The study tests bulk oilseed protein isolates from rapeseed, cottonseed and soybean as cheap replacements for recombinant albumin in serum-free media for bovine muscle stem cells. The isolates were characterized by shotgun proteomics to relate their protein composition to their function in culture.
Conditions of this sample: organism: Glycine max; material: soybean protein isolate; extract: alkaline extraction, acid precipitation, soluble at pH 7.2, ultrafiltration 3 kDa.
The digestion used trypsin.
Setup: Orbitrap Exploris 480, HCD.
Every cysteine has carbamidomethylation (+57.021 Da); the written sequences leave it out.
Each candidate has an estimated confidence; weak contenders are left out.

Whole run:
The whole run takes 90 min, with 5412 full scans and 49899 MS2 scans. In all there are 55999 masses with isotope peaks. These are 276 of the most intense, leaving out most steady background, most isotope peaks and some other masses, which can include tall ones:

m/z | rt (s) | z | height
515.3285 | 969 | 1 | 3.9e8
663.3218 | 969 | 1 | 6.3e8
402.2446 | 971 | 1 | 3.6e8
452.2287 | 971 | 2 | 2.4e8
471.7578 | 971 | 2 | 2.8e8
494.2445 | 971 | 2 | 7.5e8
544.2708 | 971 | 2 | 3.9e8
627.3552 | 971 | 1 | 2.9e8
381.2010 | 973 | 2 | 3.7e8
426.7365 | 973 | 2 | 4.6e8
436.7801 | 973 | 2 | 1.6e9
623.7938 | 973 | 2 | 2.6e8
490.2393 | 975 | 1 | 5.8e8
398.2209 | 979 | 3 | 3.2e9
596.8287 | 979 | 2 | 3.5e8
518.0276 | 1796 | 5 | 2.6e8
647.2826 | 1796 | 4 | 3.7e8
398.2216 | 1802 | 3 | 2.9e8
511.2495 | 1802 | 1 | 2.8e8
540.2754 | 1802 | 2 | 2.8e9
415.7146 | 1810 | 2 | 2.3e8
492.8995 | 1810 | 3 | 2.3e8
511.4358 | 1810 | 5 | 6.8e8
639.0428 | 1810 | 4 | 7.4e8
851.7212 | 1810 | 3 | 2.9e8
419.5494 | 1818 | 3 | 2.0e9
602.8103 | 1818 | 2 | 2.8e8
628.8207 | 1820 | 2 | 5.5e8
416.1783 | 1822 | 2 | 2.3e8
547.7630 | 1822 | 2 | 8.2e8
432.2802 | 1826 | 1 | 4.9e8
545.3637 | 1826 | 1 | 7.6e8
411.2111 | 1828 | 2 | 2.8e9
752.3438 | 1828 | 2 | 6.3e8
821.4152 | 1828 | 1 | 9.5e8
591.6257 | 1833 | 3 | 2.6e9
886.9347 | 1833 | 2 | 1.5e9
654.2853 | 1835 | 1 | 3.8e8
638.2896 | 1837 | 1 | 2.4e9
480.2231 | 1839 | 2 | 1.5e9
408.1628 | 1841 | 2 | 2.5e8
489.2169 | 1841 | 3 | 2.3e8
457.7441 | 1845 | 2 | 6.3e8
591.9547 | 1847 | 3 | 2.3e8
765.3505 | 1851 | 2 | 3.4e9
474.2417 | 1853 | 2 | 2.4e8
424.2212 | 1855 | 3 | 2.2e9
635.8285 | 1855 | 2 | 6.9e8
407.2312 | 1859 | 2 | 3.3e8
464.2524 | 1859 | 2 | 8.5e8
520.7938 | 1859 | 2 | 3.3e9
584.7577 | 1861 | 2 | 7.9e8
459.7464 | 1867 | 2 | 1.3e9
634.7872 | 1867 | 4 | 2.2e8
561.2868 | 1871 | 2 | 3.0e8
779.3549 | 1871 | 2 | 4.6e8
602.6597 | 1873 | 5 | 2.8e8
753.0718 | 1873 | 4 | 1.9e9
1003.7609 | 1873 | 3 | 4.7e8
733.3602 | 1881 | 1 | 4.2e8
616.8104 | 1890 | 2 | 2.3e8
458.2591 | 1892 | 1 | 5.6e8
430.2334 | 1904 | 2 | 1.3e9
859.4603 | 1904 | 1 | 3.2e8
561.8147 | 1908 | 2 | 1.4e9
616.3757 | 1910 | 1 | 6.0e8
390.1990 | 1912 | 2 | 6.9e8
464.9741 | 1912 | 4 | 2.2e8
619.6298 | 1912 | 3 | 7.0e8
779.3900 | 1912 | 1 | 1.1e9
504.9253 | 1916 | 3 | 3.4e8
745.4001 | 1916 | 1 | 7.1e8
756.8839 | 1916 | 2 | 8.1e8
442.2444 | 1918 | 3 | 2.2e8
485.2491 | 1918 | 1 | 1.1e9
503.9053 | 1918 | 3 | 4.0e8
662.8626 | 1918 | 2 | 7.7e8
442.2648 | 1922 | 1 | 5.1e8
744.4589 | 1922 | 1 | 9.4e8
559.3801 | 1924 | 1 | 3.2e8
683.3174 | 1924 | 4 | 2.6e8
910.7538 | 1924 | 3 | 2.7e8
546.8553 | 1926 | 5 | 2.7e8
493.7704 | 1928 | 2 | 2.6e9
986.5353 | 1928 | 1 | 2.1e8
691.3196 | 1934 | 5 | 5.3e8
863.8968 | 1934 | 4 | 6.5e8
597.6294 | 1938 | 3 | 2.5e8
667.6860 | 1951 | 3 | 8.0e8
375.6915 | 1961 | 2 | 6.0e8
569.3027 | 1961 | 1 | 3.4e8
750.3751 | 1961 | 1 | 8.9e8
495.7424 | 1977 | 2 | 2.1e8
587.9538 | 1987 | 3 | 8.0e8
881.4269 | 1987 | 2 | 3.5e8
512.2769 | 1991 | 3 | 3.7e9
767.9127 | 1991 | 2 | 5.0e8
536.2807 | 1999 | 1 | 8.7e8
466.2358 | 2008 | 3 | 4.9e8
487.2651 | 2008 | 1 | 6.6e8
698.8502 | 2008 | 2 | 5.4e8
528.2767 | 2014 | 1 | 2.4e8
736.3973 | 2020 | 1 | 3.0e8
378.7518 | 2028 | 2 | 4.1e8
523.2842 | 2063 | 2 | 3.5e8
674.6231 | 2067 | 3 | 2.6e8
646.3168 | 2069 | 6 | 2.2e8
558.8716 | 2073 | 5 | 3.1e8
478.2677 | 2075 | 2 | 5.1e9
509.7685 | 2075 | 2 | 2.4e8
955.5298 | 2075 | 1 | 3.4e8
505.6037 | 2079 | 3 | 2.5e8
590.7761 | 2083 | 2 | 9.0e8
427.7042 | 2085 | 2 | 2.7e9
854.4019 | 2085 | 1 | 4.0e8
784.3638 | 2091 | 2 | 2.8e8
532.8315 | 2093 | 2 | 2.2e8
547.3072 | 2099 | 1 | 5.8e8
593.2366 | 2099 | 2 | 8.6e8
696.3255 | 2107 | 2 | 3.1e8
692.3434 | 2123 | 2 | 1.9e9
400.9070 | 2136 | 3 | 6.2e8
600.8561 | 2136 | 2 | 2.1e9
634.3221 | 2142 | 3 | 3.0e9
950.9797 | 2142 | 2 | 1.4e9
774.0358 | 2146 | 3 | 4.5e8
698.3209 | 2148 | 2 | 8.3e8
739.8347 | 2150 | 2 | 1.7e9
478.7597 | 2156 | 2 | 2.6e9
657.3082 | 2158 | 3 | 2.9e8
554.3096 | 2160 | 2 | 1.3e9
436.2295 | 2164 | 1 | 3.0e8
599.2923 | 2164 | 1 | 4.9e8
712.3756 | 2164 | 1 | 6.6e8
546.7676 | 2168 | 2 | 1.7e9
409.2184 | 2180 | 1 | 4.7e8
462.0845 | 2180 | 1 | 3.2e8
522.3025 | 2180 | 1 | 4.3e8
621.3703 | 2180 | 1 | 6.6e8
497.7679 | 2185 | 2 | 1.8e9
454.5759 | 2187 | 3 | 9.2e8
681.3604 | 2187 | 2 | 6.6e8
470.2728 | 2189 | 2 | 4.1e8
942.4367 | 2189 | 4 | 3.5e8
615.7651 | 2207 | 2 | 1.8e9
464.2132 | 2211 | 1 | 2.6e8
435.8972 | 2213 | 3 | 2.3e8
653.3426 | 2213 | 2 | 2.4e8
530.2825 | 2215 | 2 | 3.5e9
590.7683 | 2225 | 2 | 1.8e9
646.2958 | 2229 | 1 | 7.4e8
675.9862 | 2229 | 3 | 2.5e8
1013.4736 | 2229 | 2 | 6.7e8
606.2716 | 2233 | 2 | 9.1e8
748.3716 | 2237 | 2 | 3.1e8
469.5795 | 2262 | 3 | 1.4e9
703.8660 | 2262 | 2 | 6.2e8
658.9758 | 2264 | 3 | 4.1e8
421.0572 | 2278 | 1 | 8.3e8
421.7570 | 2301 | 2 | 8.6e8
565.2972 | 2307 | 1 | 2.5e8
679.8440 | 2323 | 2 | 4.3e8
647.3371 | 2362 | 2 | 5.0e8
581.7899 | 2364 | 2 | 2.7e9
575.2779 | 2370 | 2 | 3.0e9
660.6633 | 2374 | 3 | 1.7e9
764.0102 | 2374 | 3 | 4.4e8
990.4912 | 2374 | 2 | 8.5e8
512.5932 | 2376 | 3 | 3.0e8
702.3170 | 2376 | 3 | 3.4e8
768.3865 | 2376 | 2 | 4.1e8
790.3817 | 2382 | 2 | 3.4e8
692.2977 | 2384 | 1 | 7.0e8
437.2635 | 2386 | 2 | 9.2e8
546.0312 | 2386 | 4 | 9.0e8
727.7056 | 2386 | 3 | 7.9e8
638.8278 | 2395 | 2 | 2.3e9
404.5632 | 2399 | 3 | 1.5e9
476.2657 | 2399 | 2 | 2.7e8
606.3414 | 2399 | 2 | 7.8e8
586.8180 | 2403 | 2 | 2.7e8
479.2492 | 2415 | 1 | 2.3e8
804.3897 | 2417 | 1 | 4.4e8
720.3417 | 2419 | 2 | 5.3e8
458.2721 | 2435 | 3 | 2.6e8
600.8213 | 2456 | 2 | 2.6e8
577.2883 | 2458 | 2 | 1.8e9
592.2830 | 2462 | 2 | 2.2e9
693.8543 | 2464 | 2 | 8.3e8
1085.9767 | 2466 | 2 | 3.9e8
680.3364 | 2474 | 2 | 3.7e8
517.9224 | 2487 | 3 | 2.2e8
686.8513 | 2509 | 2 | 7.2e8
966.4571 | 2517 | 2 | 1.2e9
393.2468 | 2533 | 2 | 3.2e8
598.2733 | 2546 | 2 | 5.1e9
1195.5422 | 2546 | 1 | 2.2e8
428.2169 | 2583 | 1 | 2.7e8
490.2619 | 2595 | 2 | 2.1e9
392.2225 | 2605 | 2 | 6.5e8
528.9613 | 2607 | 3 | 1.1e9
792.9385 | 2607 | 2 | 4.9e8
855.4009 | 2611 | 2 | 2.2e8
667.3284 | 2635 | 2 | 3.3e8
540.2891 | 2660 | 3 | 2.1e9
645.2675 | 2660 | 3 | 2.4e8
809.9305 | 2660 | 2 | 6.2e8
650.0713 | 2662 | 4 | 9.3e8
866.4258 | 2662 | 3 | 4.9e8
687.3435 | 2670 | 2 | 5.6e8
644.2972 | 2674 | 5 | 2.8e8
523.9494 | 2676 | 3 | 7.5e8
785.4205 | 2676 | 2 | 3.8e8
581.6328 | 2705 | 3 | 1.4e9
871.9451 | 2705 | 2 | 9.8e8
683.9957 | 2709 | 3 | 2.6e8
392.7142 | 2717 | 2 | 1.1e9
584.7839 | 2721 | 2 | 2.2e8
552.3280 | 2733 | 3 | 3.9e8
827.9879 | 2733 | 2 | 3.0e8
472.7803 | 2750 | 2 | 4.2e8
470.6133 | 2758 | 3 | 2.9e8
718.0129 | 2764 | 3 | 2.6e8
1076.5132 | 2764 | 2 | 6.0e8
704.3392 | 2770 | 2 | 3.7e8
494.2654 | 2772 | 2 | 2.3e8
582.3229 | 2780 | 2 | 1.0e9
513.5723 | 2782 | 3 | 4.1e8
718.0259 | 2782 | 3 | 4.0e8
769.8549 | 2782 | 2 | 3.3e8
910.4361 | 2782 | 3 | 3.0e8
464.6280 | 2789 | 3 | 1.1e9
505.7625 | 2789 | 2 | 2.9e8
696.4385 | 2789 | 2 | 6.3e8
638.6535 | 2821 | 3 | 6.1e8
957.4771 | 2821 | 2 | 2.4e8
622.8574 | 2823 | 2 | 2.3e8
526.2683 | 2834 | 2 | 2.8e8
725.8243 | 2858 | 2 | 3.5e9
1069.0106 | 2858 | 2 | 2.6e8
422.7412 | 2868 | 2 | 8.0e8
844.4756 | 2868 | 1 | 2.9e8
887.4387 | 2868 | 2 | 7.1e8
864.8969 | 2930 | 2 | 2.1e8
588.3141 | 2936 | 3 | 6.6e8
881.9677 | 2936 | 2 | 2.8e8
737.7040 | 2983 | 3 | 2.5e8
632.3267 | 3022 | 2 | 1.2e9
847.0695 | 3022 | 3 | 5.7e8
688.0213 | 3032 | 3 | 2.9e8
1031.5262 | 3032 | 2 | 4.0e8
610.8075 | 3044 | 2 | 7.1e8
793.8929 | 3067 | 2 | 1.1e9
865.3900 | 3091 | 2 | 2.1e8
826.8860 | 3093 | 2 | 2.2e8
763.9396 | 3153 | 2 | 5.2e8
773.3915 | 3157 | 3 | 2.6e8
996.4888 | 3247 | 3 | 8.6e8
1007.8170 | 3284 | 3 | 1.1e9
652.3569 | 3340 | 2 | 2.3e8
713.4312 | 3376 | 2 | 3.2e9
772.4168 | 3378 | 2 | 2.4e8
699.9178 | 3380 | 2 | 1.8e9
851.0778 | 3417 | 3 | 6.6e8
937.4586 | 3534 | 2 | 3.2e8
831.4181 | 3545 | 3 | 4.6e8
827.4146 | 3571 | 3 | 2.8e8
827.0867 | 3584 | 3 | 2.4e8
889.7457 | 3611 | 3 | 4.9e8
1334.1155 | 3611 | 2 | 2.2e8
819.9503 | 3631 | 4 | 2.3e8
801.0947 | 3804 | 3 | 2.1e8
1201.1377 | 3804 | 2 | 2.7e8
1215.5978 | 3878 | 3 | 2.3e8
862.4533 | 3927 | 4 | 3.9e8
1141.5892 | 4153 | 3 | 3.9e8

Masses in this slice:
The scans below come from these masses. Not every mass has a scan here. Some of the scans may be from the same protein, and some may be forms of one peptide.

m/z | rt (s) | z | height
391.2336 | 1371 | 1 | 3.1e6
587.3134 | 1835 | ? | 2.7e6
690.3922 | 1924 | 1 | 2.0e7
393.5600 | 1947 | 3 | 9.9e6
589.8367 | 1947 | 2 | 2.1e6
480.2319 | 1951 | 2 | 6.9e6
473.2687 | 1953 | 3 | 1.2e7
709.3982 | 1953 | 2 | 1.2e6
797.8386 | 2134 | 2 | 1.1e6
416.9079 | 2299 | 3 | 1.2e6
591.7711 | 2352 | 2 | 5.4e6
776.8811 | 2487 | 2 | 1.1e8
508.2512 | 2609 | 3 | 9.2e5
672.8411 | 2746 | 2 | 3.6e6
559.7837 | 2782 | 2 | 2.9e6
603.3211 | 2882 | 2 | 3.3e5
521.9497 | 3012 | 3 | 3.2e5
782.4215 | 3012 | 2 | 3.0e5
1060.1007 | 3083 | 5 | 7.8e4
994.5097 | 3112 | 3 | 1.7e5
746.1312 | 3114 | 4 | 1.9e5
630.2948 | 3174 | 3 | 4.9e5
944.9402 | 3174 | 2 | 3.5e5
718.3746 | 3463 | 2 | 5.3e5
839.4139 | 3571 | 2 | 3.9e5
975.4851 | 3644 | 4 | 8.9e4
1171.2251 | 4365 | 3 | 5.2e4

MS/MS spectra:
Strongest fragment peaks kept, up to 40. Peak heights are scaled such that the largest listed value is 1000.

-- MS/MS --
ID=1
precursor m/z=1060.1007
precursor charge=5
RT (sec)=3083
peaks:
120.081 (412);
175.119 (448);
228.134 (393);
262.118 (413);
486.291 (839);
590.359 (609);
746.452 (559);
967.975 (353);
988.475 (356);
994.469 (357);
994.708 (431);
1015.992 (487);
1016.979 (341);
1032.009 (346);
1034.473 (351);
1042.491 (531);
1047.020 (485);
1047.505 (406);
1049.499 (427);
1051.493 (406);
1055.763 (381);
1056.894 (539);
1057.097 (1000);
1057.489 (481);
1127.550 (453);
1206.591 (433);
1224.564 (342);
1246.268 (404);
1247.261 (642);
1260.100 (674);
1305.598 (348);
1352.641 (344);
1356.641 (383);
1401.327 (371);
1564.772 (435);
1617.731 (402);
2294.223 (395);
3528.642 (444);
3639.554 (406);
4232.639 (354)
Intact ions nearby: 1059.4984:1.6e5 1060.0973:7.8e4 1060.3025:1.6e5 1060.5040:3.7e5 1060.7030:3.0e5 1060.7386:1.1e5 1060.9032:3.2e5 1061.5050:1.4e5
Putative peptide: not identified

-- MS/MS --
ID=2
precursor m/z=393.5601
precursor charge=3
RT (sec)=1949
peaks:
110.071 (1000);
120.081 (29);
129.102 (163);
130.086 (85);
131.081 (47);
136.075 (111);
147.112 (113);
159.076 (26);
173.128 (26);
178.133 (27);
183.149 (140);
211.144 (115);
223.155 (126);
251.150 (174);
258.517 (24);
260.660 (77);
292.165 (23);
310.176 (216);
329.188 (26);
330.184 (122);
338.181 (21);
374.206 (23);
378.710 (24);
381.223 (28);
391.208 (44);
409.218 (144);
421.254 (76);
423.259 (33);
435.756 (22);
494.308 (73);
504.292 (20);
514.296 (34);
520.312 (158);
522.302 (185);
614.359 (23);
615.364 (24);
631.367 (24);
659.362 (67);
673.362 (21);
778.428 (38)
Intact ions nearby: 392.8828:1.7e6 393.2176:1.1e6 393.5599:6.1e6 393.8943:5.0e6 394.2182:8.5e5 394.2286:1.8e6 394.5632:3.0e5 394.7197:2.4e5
Putative peptide: HLSALHPIYK, 99%
From: Seed linoleate 9S-lipoxygenase-2 (LOX1.2, P09439)
Ions assigned:
110.071	imm H
129.102	y1-H2O
130.086	y1-NH3
131.081	internal SA-CO
136.075	imm Y
147.112	y1
159.076	internal SA
183.149	internal PI-CO
211.144	internal PI
223.155	a2
251.150	b2
260.660	y4^2
292.165	y2-H2O
310.176	y2
329.188	y5^2
330.184	b6^2
338.181	b3
374.206	internal PIY
378.710	b7^2
381.223	a4
391.208	b4-H2O
409.218	b4
423.259	y3
494.308	a5
504.292	b5-H2O
520.312	y4
522.302	b5
631.367	a6
659.362	b6

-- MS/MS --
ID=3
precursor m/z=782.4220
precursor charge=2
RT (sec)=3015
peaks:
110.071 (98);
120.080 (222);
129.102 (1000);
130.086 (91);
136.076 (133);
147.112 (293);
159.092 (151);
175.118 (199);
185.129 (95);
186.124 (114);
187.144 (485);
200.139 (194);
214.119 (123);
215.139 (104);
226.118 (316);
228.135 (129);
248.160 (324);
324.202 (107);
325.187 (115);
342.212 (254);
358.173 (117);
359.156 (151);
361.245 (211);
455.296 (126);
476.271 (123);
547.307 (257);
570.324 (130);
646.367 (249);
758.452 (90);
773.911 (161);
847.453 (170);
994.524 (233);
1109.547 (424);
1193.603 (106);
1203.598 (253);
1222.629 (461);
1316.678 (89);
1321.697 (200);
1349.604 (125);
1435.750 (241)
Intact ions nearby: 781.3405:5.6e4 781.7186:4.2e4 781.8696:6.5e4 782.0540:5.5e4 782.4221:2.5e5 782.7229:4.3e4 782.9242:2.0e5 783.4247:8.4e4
Putative peptide: KNVLDFNSVADLTK, 99%
From: Seed linoleate 9S-lipoxygenase-2 (LOX1.2, P09439)
Ions assigned:
120.080	imm F
129.102	y1-H2O
130.086	y1-NH3
147.112	y1
186.124	internal NV-CO
187.144	internal LT-CO
214.119	internal NV
215.139	internal LT
226.118	b2-NH3
248.160	y2
324.202	b3-H2O
325.187	b3-NH3
342.212	b3
361.245	y3
455.296	b4
476.271	y4
547.307	y5
570.324	b5
773.911	parent-NH3^2
847.453	y8
994.524	y9
1109.547	y10
1203.598	b11
1222.629	y11
1316.678	b12
1321.697	y12
1435.750	y13

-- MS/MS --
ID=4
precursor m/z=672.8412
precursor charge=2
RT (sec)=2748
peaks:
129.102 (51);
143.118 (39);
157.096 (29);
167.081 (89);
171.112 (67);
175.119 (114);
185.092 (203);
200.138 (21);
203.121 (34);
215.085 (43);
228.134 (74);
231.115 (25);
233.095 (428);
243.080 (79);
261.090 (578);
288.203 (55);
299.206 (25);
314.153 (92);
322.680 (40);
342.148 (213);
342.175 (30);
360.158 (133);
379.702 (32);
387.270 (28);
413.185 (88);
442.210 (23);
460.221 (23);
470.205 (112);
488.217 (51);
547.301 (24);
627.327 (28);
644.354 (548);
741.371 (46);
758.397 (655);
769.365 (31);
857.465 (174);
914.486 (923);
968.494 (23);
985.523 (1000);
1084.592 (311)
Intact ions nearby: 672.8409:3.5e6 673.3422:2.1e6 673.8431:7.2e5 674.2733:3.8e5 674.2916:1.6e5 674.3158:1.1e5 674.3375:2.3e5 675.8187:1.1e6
Putative peptide: EMVAGVNPCVIR, 99%
From: Seed linoleate 9S-lipoxygenase-2 (LOX1.2, P09439)
Ions assigned:
129.102	internal GV-CO
143.118	internal VA-CO
157.096	internal GV
171.112	internal VA
175.119	y1
203.121	internal MV-CO
228.134	internal VAG
231.115	internal MV
233.095	a2
243.080	b2-H2O
261.090	b2
288.203	y2
342.148	b3-H2O
342.175	internal AGVN
360.158	b3
379.702	y6^2
387.270	y3
413.185	b4-H2O
460.221	a5
470.205	b5-H2O
488.217	b5
547.301	y4
627.327	y5-NH3
644.354	y5
741.371	y6-NH3
758.397	y6
857.465	y7
914.486	y8
968.494	y9-NH3
985.523	y9
1084.592	y10

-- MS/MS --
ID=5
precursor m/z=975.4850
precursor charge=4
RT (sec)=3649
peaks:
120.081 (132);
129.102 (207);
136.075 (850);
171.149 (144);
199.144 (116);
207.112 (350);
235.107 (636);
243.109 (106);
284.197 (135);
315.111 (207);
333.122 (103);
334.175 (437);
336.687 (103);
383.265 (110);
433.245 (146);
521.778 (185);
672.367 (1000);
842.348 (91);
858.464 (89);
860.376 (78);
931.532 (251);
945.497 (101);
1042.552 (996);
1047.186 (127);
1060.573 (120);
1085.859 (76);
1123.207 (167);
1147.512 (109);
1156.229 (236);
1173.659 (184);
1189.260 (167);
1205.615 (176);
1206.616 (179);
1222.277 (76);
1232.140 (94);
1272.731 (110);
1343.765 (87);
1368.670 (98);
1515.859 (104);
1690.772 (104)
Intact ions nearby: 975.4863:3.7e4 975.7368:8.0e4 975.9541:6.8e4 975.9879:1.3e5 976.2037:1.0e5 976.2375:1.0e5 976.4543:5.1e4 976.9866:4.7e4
Putative peptide: AYVVVNDSCYHQLMSHWLNTHAVIEPFIIATNR, 90%
From: Seed linoleate 9S-lipoxygenase-2 (LOX1.2, P09439)
Ions assigned:
120.081	imm F
136.075	imm Y
171.149	internal VV-CO
199.144	internal VV
207.112	a2
235.107	b2
284.197	internal AVI
334.175	b3
433.245	b4
931.532	y8
1042.552	y9-H2O
1060.573	y9
1123.207	y28^3
1156.229	y29^3
1173.659	y10
1189.260	y30^3
1222.277	y31^3
1232.140	y21^2
1272.731	y11
1343.765	y12

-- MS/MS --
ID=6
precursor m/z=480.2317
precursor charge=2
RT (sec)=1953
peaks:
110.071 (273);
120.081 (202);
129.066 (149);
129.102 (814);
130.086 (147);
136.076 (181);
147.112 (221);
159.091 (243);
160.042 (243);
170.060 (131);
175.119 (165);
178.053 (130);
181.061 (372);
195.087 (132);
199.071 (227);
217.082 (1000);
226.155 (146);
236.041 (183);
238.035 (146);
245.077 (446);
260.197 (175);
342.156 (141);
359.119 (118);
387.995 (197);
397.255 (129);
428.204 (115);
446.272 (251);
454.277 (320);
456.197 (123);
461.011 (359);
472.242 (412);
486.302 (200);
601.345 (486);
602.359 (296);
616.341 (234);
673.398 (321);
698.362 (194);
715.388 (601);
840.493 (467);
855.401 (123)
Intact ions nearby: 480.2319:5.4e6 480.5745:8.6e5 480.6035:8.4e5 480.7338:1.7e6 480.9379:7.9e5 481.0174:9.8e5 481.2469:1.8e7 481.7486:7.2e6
Putative peptide: DENFGHLK, 99%
From: Seed linoleate 9S-lipoxygenase-2 (LOX1.2, P09439) (or a close relative)
Ions assigned:
110.071	imm H
120.081	imm F
129.102	y1-H2O
130.086	y1-NH3
147.112	y1
217.082	a2
245.077	b2
260.197	y2
342.156	internal FGH
359.119	b3
397.255	y3
454.277	y4
456.197	internal NFGH
601.345	y5
698.362	y6-NH3
715.388	y6

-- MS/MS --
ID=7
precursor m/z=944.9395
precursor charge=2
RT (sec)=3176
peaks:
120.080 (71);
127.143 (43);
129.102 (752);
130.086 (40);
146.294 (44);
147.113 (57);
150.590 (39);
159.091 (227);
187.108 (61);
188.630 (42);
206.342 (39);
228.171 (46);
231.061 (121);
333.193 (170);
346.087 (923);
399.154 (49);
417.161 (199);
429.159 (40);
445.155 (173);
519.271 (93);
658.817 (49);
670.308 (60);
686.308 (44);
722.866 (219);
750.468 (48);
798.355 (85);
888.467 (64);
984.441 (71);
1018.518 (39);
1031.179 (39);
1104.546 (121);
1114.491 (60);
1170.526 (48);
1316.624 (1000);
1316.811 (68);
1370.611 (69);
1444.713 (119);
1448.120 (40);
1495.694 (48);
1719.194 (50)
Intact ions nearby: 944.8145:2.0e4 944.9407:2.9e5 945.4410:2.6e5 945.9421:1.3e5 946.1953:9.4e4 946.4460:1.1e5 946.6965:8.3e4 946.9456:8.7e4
Putative peptide: DDDVKPDSELQQWWK, 99%
From: Seed linoleate 9S-lipoxygenase-2 (LOX1.2, P09439)
Ions assigned:
129.102	y1-H2O
130.086	y1-NH3
147.113	y1
159.091	imm W
228.171	internal VK
231.061	b2
333.193	y2
346.087	b3
417.161	a4
429.159	internal PDSE
445.155	b4
519.271	y3
658.817	y10^2
670.308	b6
722.866	y11^2
888.467	y6
1104.546	y8
1114.491	b10
1316.624	y10
1370.611	b12
1444.713	y11

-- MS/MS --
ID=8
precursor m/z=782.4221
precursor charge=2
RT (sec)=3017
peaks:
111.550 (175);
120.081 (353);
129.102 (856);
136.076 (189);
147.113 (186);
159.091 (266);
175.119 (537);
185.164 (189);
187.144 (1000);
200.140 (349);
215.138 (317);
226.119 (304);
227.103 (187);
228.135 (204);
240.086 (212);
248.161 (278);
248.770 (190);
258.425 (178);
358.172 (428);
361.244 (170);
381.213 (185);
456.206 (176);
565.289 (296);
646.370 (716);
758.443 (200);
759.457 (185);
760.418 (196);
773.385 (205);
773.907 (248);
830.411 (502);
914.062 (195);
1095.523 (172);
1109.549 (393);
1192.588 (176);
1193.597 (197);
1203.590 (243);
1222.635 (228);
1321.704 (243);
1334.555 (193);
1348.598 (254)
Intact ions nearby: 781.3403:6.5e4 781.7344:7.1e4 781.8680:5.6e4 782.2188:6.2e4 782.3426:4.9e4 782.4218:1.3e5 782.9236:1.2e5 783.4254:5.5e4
The same precursor as scan 3 and at about the same time. Shared peaks include scan 3's b11, y1, y2, y3, y10, y11 and y12.
Putative peptide: KNVLDFNSVADLTK, 99%
From: Seed linoleate 9S-lipoxygenase-2 (LOX1.2, P09439)
Ions assigned:
120.081	imm F
129.102	y1-H2O
147.113	y1
226.119	b2-NH3
248.161	y2
361.244	y3
646.370	y6
773.907	parent-NH3^2
830.411	y8-NH3
1109.549	y10
1203.590	b11
1222.635	y11
1321.704	y12

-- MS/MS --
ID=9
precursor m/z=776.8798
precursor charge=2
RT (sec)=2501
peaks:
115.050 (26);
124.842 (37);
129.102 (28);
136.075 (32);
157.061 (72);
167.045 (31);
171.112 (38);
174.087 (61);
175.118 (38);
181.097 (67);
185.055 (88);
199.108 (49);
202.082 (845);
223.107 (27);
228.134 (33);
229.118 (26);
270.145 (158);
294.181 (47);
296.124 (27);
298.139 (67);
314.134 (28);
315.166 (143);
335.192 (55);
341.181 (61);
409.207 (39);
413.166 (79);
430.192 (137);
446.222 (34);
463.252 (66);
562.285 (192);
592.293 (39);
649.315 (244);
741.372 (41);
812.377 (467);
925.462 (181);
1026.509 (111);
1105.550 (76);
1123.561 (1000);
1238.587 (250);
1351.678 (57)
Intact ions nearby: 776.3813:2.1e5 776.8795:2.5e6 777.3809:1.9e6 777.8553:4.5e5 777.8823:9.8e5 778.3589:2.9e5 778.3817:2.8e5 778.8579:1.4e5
Putative peptide: SNLDPTIYGEQTSK, 99%
From: Seed linoleate 9S-lipoxygenase-2 (LOX1.2, P09439)
Ions assigned:
129.102	y1-H2O
136.075	imm Y
171.112	internal PT-CO
174.087	a2
181.097	internal PT-H2O
185.055	b2-NH3
199.108	internal PT
202.082	b2
228.134	internal NL
229.118	internal LD
296.124	internal DPT-H2O
298.139	b3-NH3
314.134	internal DPT
315.166	b3
335.192	y3
413.166	b4-NH3
430.192	b4
446.222	y4-NH3
463.252	y4
562.285	y10^2
592.293	y5
649.315	y6
741.372	b7
812.377	y7
925.462	y8
1026.509	y9
1105.550	y10-H2O
1123.561	y10
1238.587	y11
1351.678	y12

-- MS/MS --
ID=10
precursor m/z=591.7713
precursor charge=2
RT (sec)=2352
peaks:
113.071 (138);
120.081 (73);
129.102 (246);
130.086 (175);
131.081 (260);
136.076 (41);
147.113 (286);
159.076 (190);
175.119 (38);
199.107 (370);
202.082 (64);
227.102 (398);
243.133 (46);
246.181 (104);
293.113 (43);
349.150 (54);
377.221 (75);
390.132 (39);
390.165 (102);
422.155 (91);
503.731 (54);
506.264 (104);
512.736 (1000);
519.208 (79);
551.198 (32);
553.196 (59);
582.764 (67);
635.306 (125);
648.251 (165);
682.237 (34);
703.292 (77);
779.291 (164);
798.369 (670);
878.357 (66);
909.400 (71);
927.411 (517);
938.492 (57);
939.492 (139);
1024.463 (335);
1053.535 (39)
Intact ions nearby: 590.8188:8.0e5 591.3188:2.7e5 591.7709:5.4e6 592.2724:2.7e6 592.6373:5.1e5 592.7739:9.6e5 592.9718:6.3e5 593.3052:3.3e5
Putative peptide: GTPEYEEMVK, 99%
From: Seed linoleate 9S-lipoxygenase-2 (LOX1.2, P09439)
Ions assigned:
129.102	y1-H2O
130.086	y1-NH3
131.081	a2
136.076	imm Y
147.113	y1
159.076	b2
199.107	internal TP
227.102	internal PE
246.181	y2
293.113	internal EY
377.221	y3
390.132	internal EEM
390.165	internal PEY
422.155	internal EYE
503.731	y8-H2O^2
506.264	y4
512.736	y8^2
519.208	internal PEYE
551.198	internal EYEE
553.196	internal YEEM
582.764	parent-H2O^2
635.306	y5
648.251	internal PEYEE
779.291	internal PEYEEM
798.369	y6
909.400	y7-H2O
927.411	y7
1024.463	y8

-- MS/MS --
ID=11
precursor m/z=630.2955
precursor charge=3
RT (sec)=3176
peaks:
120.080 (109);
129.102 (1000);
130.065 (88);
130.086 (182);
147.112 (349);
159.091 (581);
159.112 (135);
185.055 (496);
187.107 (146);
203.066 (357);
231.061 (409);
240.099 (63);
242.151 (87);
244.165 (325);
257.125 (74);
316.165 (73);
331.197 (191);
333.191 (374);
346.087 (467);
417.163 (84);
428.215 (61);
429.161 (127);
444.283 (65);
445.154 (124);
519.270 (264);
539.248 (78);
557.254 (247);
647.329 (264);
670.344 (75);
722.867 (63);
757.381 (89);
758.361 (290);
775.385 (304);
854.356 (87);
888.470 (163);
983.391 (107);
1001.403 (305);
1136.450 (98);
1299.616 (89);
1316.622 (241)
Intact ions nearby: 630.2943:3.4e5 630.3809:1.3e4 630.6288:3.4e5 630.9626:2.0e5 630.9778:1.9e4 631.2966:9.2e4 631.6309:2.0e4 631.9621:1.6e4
Same neutral mass as scan 7, at another charge and at about the same time. Recurring here: that scan's b3, b4, y1, y2, y3, y6, y10 and y11^2.
Putative peptide: DDDVKPDSELQQWWK, 99%
From: Seed linoleate 9S-lipoxygenase-2 (LOX1.2, P09439)
Ions assigned:
129.102	y1-H2O
130.086	y1-NH3
147.112	y1
159.091	imm W
203.066	a2
231.061	b2
242.151	internal LQ
257.125	internal QQ
316.165	y2-NH3
333.191	y2
346.087	b3
417.163	a4
428.215	internal KPDS
429.161	internal PDSE
445.154	b4
519.270	y3
647.329	y4
722.867	y11^2
758.361	y5-NH3
775.385	y5
854.356	b8-H2O
888.470	y6
983.391	b9-H2O
1001.403	b9
1316.622	y10

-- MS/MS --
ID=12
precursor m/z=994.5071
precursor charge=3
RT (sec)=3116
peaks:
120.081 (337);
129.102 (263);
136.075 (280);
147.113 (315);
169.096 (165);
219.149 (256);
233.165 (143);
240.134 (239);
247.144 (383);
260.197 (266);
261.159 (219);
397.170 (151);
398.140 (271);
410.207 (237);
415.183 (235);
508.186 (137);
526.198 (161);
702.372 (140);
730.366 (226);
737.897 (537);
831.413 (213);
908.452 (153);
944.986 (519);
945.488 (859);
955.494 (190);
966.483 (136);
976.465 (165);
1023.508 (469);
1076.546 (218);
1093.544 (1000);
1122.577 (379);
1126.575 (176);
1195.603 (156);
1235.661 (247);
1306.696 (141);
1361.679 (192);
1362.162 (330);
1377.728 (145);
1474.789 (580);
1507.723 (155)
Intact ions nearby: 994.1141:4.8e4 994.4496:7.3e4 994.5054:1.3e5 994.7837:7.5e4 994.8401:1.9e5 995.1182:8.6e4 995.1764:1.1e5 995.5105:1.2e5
Putative peptide: IFFANHTYVPSETPAALVGYREEELK, 99%
From: Seed linoleate 9S-lipoxygenase-2 (LOX1.2, P09439)
Ions assigned:
120.081	imm F
129.102	y1-H2O
136.075	imm Y
147.113	y1
169.096	internal PA
233.165	a2
240.134	internal PAA
260.197	y2
261.159	b2
415.183	internal PSET
702.372	a6
730.366	b6
737.897	y13^2
831.413	b7
944.986	y17^2
945.488	y17^2 13C
966.483	y7
976.465	b8-H2O
1023.508	y8
1093.544	b9
1122.577	y9
1126.575	y20^2
1235.661	y10
1306.696	y11
1377.728	y12
1474.789	y13
1507.723	b13

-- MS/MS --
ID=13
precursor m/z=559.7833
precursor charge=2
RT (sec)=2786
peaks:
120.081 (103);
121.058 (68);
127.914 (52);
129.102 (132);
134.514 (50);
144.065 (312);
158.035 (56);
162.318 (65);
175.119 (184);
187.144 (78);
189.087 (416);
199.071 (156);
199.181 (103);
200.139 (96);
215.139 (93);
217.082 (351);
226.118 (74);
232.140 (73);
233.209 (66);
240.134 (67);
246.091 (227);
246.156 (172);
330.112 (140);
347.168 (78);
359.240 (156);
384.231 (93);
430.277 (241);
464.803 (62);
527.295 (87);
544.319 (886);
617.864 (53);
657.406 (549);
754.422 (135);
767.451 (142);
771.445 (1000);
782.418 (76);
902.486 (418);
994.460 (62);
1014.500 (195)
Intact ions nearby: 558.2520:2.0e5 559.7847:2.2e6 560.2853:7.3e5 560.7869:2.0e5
Putative peptide: DTMNINALAR, 99%
From: Seed linoleate 9S-lipoxygenase-2 (LOX1.2, P09439)
Ions assigned:
175.119	y1
189.087	a2
199.071	b2-H2O
217.082	b2
246.091	internal MN
246.156	y2
330.112	b3-H2O
359.240	y3
430.277	y4
527.295	y5-NH3
544.319	y5
657.406	y6
754.422	y7-NH3
771.445	y7
902.486	y8

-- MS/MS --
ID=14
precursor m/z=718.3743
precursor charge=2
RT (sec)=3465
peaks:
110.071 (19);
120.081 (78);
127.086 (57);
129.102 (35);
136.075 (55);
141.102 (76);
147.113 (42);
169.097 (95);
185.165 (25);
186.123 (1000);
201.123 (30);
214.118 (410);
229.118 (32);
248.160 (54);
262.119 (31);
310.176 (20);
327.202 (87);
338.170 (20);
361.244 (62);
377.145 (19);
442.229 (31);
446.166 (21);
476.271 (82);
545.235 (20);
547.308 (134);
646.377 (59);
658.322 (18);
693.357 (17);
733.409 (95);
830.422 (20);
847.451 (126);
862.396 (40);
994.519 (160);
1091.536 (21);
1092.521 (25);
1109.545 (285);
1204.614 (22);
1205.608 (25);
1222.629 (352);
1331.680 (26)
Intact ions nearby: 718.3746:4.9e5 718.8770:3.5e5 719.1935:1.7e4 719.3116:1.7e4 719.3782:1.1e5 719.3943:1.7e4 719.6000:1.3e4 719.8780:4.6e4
Relative to scan 3, the neutral mass is about 128.10 Da lighter. The peaks in common include that scan's y2, y3, y4, y5, y8, y9, y10 and y11. Shifted by that mass: that scan's b3 to 214.118 (b2 here), b4 to 327.202 (b3 here), b5 to 442.229 (b4 here).
Putative peptide: NVLDFNSVADLTK, 99%
From: Seed linoleate 9S-lipoxygenase-2 (LOX1.2, P09439)
Ions assigned:
120.081	imm F
129.102	y1-H2O
147.113	y1
186.123	a2
201.123	internal LD-CO
214.118	b2
229.118	internal LD
248.160	y2
262.119	internal FN
310.176	b3-NH3
327.202	b3
361.244	y3
377.145	internal DFN
442.229	b4
476.271	y4
547.308	y5
646.377	y6
733.409	y7
830.422	y8-NH3
847.451	y8
994.519	y9
1091.536	y10-H2O
1092.521	y10-NH3
1109.545	y10
1204.614	y11-H2O
1205.608	y11-NH3
1222.629	y11

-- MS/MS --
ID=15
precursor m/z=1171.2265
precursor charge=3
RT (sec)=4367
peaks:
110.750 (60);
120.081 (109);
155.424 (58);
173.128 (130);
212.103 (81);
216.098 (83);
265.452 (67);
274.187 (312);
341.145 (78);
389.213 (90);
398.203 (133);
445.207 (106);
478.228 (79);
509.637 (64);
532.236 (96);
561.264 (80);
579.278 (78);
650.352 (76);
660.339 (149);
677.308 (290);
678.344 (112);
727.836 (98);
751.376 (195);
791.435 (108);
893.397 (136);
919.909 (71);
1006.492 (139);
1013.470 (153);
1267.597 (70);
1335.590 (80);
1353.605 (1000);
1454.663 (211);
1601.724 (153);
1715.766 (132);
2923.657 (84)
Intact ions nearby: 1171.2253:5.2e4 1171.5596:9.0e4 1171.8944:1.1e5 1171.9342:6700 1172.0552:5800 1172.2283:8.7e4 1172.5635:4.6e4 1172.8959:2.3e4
Putative peptide: SLSQYVLPAFESVFDLNFTPNEFDSFQDVR, 90%
From: Seed linoleate 9S-lipoxygenase-2 (LOX1.2, P09439)
Ions assigned:
120.081	imm F
173.128	a2
212.103	internal PN
216.098	internal SQ
274.187	y2
341.145	internal PNE
389.213	y3
398.203	b4-H2O
445.207	internal PAFE
478.228	internal SQYV
561.264	b5-H2O
579.278	b5
650.352	a6
660.339	b6-H2O
677.308	y11^2
678.344	b6
727.836	y12^2
751.376	y6
791.435	b7
1013.470	y8
1335.590	y11-H2O
1353.605	y11
1454.663	y12
1601.724	y13
1715.766	y14

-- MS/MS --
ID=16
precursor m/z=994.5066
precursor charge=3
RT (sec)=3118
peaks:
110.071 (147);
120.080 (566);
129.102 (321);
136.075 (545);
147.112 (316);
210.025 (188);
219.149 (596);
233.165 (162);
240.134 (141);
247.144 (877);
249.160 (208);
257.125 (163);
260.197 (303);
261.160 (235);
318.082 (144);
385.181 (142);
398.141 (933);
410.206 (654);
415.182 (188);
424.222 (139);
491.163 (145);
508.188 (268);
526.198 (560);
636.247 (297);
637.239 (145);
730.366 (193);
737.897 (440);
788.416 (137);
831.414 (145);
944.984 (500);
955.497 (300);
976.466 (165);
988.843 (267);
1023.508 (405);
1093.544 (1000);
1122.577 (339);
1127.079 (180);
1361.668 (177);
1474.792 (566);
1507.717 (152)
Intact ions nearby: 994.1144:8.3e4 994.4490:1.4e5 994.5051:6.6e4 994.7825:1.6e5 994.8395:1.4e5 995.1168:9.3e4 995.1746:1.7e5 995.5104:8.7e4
The same precursor as scan 12 and at about the same time. Recurring here: scan 12's b13, y1, y2, y8, y9, y13, y13^2 and y17^2.
Putative peptide: IFFANHTYVPSETPAALVGYREEELK, 90%
From: Seed linoleate 9S-lipoxygenase-2 (LOX1.2, P09439)
Ions assigned:
110.071	imm H
120.080	imm F
129.102	y1-H2O
136.075	imm Y
147.112	y1
233.165	a2
240.134	internal PAA
260.197	y2
261.160	b2
415.182	internal PSET
730.366	b6
737.897	y13^2
788.416	y14^2
831.414	b7
944.984	y17^2
976.466	b8-H2O
1023.508	y8
1093.544	b9
1122.577	y9
1361.668	b24^2
1474.792	y13
1507.717	b13

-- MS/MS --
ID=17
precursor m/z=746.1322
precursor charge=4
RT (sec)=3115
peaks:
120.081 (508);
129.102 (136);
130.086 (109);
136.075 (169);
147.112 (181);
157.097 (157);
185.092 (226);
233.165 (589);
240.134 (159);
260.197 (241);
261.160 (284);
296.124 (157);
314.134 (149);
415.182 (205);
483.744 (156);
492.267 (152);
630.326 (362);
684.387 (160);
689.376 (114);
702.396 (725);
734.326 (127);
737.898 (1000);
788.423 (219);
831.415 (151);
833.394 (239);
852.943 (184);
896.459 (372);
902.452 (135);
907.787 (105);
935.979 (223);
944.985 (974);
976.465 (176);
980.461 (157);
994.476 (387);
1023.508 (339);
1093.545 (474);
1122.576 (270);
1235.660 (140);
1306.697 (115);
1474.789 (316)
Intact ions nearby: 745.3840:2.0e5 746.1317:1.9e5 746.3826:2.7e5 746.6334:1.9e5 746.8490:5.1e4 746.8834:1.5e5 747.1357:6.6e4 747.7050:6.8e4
Same neutral mass as scan 12, at another charge and at about the same time. Recurring here: scan 12's y2, y8, y9, y10, y11, y13, y13^2 and y17^2.
Putative peptide: IFFANHTYVPSETPAALVGYREEELK, 99%
From: Seed linoleate 9S-lipoxygenase-2 (LOX1.2, P09439)
Ions assigned:
120.081	imm F
129.102	y1-H2O
130.086	y1-NH3
136.075	imm Y
147.112	y1
157.097	internal VG
185.092	internal PS
233.165	a2
240.134	internal PAA
260.197	y2
261.160	b2
296.124	internal PSE-H2O
314.134	internal PSE
415.182	internal PSET
483.744	y7^2
492.267	y13^3
630.326	y17^3
689.376	y12^2
737.898	y13^2
788.423	y14^2
831.415	b7
852.943	y15^2
896.459	y16^2
907.787	y24^3
935.979	y17-H2O^2
944.985	y17^2
976.465	b8-H2O
994.476	b8
1023.508	y8
1093.545	b9
1122.576	y9
1235.660	y10
1306.697	y11
1474.789	y13

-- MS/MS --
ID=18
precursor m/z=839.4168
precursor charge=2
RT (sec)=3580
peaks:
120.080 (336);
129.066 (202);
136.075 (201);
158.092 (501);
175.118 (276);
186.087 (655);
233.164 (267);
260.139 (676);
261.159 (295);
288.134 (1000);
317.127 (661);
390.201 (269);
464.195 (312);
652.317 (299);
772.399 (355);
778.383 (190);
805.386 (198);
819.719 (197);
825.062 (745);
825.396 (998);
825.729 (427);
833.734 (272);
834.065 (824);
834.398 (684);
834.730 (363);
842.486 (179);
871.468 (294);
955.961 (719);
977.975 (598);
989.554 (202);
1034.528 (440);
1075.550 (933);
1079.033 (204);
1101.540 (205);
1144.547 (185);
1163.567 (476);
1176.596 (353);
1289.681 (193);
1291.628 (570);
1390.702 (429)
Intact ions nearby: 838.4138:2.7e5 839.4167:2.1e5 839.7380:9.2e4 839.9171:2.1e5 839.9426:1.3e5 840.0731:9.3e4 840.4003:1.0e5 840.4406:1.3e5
Putative peptide: TWVQEYVSLYYAR, 99%
From: Seed linoleate 9S-lipoxygenase-2 (LOX1.2, P09439)
Ions assigned:
136.075	imm Y
158.092	y1-NH3
175.118	y1
260.139	a2
288.134	b2
772.399	y6
871.468	y7
1034.528	y8
1163.567	y9
1291.628	y10
1390.702	y11

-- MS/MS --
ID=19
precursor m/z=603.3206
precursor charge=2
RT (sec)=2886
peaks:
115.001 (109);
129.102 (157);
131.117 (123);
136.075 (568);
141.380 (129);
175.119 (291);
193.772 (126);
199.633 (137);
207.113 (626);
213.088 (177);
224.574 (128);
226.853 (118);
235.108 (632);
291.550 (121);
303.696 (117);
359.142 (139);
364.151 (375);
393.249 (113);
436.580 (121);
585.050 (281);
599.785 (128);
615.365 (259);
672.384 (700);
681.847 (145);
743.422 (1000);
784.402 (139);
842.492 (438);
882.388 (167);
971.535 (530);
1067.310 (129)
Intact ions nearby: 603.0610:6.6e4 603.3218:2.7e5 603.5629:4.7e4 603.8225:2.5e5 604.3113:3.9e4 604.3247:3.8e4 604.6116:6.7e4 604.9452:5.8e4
Putative peptide: AYEVAGPLVMR, 99%
From: DJ-1/PfpI domain-containing protein (LOC100807226, I1M322)
Ions assigned:
136.075	imm Y
175.119	y1
207.113	a2
235.108	b2
364.151	b3
615.365	y5
672.384	y6
743.422	y7
842.492	y8
971.535	y9

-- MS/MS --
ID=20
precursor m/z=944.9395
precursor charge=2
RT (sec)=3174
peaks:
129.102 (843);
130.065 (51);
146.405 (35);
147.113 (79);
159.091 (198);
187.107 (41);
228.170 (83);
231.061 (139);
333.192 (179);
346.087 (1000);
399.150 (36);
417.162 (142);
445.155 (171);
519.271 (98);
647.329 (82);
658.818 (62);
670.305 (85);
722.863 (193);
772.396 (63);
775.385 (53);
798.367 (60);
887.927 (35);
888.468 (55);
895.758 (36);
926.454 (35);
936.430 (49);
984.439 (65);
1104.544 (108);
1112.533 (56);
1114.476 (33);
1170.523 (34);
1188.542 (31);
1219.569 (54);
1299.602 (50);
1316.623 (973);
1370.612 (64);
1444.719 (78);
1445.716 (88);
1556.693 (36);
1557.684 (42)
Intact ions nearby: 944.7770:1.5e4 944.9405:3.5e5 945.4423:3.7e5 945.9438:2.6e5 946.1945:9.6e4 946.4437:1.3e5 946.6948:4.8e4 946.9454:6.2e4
The same precursor as scan 7 and at about the same time. The peaks in common include that scan's y2, y3, y6, y8, y10, y10^2, y11 and y11^2.
Putative peptide: DDDVKPDSELQQWWK, 99%
From: Seed linoleate 9S-lipoxygenase-2 (LOX1.2, P09439)
Ions assigned:
129.102	y1-H2O
147.113	y1
159.091	imm W
228.170	internal VK
231.061	b2
333.192	y2
346.087	b3
417.162	a4
445.155	b4
519.271	y3
647.329	y4
658.818	y10^2
670.305	b6
722.863	y11^2
772.396	y12^2
775.385	y5
888.468	y6
936.430	parent-NH3^2
1104.544	y8
1114.476	b10
1219.569	y9
1299.602	y10-NH3
1316.623	y10
1370.612	b12
1444.719	y11
1445.716	y11 13C
1556.693	b13
1557.684	b13 13C

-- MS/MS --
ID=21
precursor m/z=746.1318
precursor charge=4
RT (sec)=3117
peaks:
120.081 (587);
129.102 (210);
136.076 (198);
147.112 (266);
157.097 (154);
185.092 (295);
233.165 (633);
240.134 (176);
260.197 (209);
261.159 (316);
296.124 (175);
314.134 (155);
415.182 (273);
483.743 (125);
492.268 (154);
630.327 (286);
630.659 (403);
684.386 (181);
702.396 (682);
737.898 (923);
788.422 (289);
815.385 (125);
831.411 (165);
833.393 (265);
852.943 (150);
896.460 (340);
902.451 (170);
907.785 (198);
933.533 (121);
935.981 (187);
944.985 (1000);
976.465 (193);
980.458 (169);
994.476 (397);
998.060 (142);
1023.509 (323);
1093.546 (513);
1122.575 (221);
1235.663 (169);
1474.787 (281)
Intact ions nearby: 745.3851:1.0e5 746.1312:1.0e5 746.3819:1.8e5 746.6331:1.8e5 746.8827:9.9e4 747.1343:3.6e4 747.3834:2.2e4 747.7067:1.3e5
The same neutral mass as scan 16, in a different charge state and at about the same time. The peaks in common include scan 16's y1, y2, y8, y9, y13, y13^2, y14^2 and y17^2.
Putative peptide: IFFANHTYVPSETPAALVGYREEELK, 99%
From: Seed linoleate 9S-lipoxygenase-2 (LOX1.2, P09439)
Ions assigned:
120.081	imm F
129.102	y1-H2O
136.076	imm Y
147.112	y1
157.097	internal VG
185.092	internal PS
233.165	a2
240.134	internal PAA
260.197	y2
261.159	b2
296.124	internal PSE-H2O
314.134	internal PSE
415.182	internal PSET
483.743	y7^2
492.268	y13^3
630.327	y17^3
630.659	y17^3 13C
737.898	y13^2
788.422	y14^2
831.411	b7
852.943	y15^2
896.460	y16^2
907.785	y24^3
935.981	y17-H2O^2
944.985	y17^2
976.465	b8-H2O
994.476	b8
1023.509	y8
1093.546	b9
1122.575	y9
1235.663	y10
1474.787	y13

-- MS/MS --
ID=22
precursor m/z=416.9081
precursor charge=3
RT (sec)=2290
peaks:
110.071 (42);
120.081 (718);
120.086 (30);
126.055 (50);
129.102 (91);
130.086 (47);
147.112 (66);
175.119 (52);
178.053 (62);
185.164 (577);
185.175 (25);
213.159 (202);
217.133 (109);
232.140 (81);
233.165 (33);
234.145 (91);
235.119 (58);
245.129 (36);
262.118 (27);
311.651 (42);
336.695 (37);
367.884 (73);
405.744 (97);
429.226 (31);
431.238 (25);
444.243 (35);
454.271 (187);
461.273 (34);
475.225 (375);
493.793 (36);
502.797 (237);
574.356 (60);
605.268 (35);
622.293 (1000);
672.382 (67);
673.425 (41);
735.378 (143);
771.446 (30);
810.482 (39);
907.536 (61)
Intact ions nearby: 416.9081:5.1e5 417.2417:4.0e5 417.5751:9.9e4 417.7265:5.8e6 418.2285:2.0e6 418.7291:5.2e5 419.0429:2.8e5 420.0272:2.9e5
Putative peptide: FPPPHVIQVSK, 99%
From: Seed linoleate 9S-lipoxygenase-2 (LOX1.2, P09439)
Ions assigned:
110.071	imm H
120.081	imm F
129.102	y1-H2O
130.086	y1-NH3
147.112	y1
217.133	a2
234.145	y2
245.129	b2
367.884	y10^3
405.744	y7^2
429.226	internal PPPH
431.238	internal PPHV
444.243	y4-NH3
454.271	y8^2
461.273	y4
493.793	y9-H2O^2
502.797	y9^2
574.356	y5
672.382	internal PPHVIQ
673.425	y6
810.482	y7
907.536	y8

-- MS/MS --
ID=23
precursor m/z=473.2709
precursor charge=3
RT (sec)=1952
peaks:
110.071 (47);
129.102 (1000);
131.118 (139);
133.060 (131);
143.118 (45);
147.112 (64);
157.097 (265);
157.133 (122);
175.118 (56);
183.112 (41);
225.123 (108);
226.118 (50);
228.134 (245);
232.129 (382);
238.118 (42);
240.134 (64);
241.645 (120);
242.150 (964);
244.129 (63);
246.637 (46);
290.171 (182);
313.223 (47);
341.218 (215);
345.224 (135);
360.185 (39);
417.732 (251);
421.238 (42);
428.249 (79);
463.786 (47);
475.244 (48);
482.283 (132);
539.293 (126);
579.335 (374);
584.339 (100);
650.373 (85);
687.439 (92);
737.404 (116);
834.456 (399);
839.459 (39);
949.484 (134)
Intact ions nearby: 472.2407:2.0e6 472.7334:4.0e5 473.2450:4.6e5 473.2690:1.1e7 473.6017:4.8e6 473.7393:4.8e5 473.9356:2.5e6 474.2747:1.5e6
Putative peptide: GVAIKDPSAPHGLR, 90%
From: Seed linoleate 9S-lipoxygenase-2 (LOX1.2, P09439)
Ions assigned:
110.071	imm H
129.102	a2
157.097	b2
175.118	y1
228.134	b3
241.645	y4^2
244.129	internal KD
290.171	y5^2
313.223	a4
341.218	b4
345.224	y3
417.732	y8^2
421.238	y12^3
428.249	internal AIKD
475.244	y9^2
482.283	y4
539.293	y10^2
579.335	y5
584.339	b6
650.373	y6
737.404	y7
834.456	y8
839.459	b9
949.484	y9

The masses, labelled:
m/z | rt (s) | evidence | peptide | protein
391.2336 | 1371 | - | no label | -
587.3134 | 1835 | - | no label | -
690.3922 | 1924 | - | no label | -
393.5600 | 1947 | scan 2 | HLSALHPIYK | LOX1.2
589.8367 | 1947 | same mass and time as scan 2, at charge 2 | HLSALHPIYK | LOX1.2
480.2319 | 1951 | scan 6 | DENFGHLK | LOX1.2 (or a close relative)
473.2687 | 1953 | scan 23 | GVAIKDPSAPHGLR | LOX1.2
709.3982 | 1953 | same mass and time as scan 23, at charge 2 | GVAIKDPSAPHGLR | LOX1.2
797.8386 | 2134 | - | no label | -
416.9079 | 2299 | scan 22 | FPPPHVIQVSK | LOX1.2
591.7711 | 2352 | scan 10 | GTPEYEEMVK | LOX1.2
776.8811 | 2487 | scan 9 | SNLDPTIYGEQTSK | LOX1.2
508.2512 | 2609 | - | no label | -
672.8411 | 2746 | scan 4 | EMVAGVNPCVIR | LOX1.2
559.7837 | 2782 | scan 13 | DTMNINALAR | LOX1.2
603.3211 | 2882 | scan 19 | AYEVAGPLVMR | DJ-1/PfpI domain-containing protein (I1M322)
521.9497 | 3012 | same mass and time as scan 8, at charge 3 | KNVLDFNSVADLTK | LOX1.2
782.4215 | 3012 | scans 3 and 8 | KNVLDFNSVADLTK | LOX1.2
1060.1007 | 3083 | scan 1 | no label | -
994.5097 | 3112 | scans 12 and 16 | IFFANHTYVPSETPAALVGYREEELK | LOX1.2
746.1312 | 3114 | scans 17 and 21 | IFFANHTYVPSETPAALVGYREEELK | LOX1.2
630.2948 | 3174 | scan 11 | DDDVKPDSELQQWWK | LOX1.2
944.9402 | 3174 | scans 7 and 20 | DDDVKPDSELQQWWK | LOX1.2
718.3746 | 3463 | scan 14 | NVLDFNSVADLTK | LOX1.2
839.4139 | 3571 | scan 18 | TWVQEYVSLYYAR | LOX1.2
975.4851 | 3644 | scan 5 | AYVVVNDSCYHQLMSHWLNTHAVIEPFIIATNR | LOX1.2
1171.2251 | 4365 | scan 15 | SLSQYVLPAFESVFDLNFTPNEFDSFQDVR | LOX1.2

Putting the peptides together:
- Scans 2, 3, 4, 5, 6, 7, 8, 9, 10, 11, 12, 13, 14, 15, 16, 17, 18, 20, 21, 22 and 23: 15 peptides of Seed linoleate 9S-lipoxygenase-2 (LOX1.2, P09439). These scans cover residues 28-41, 172-197, 272-279, 290-319, 356-366, 378-389, 398-411, 512-554, 562-571, 617-630, 651-678 and 747-756 of its 865 residues. 1 of the peptides could also come from a close relative.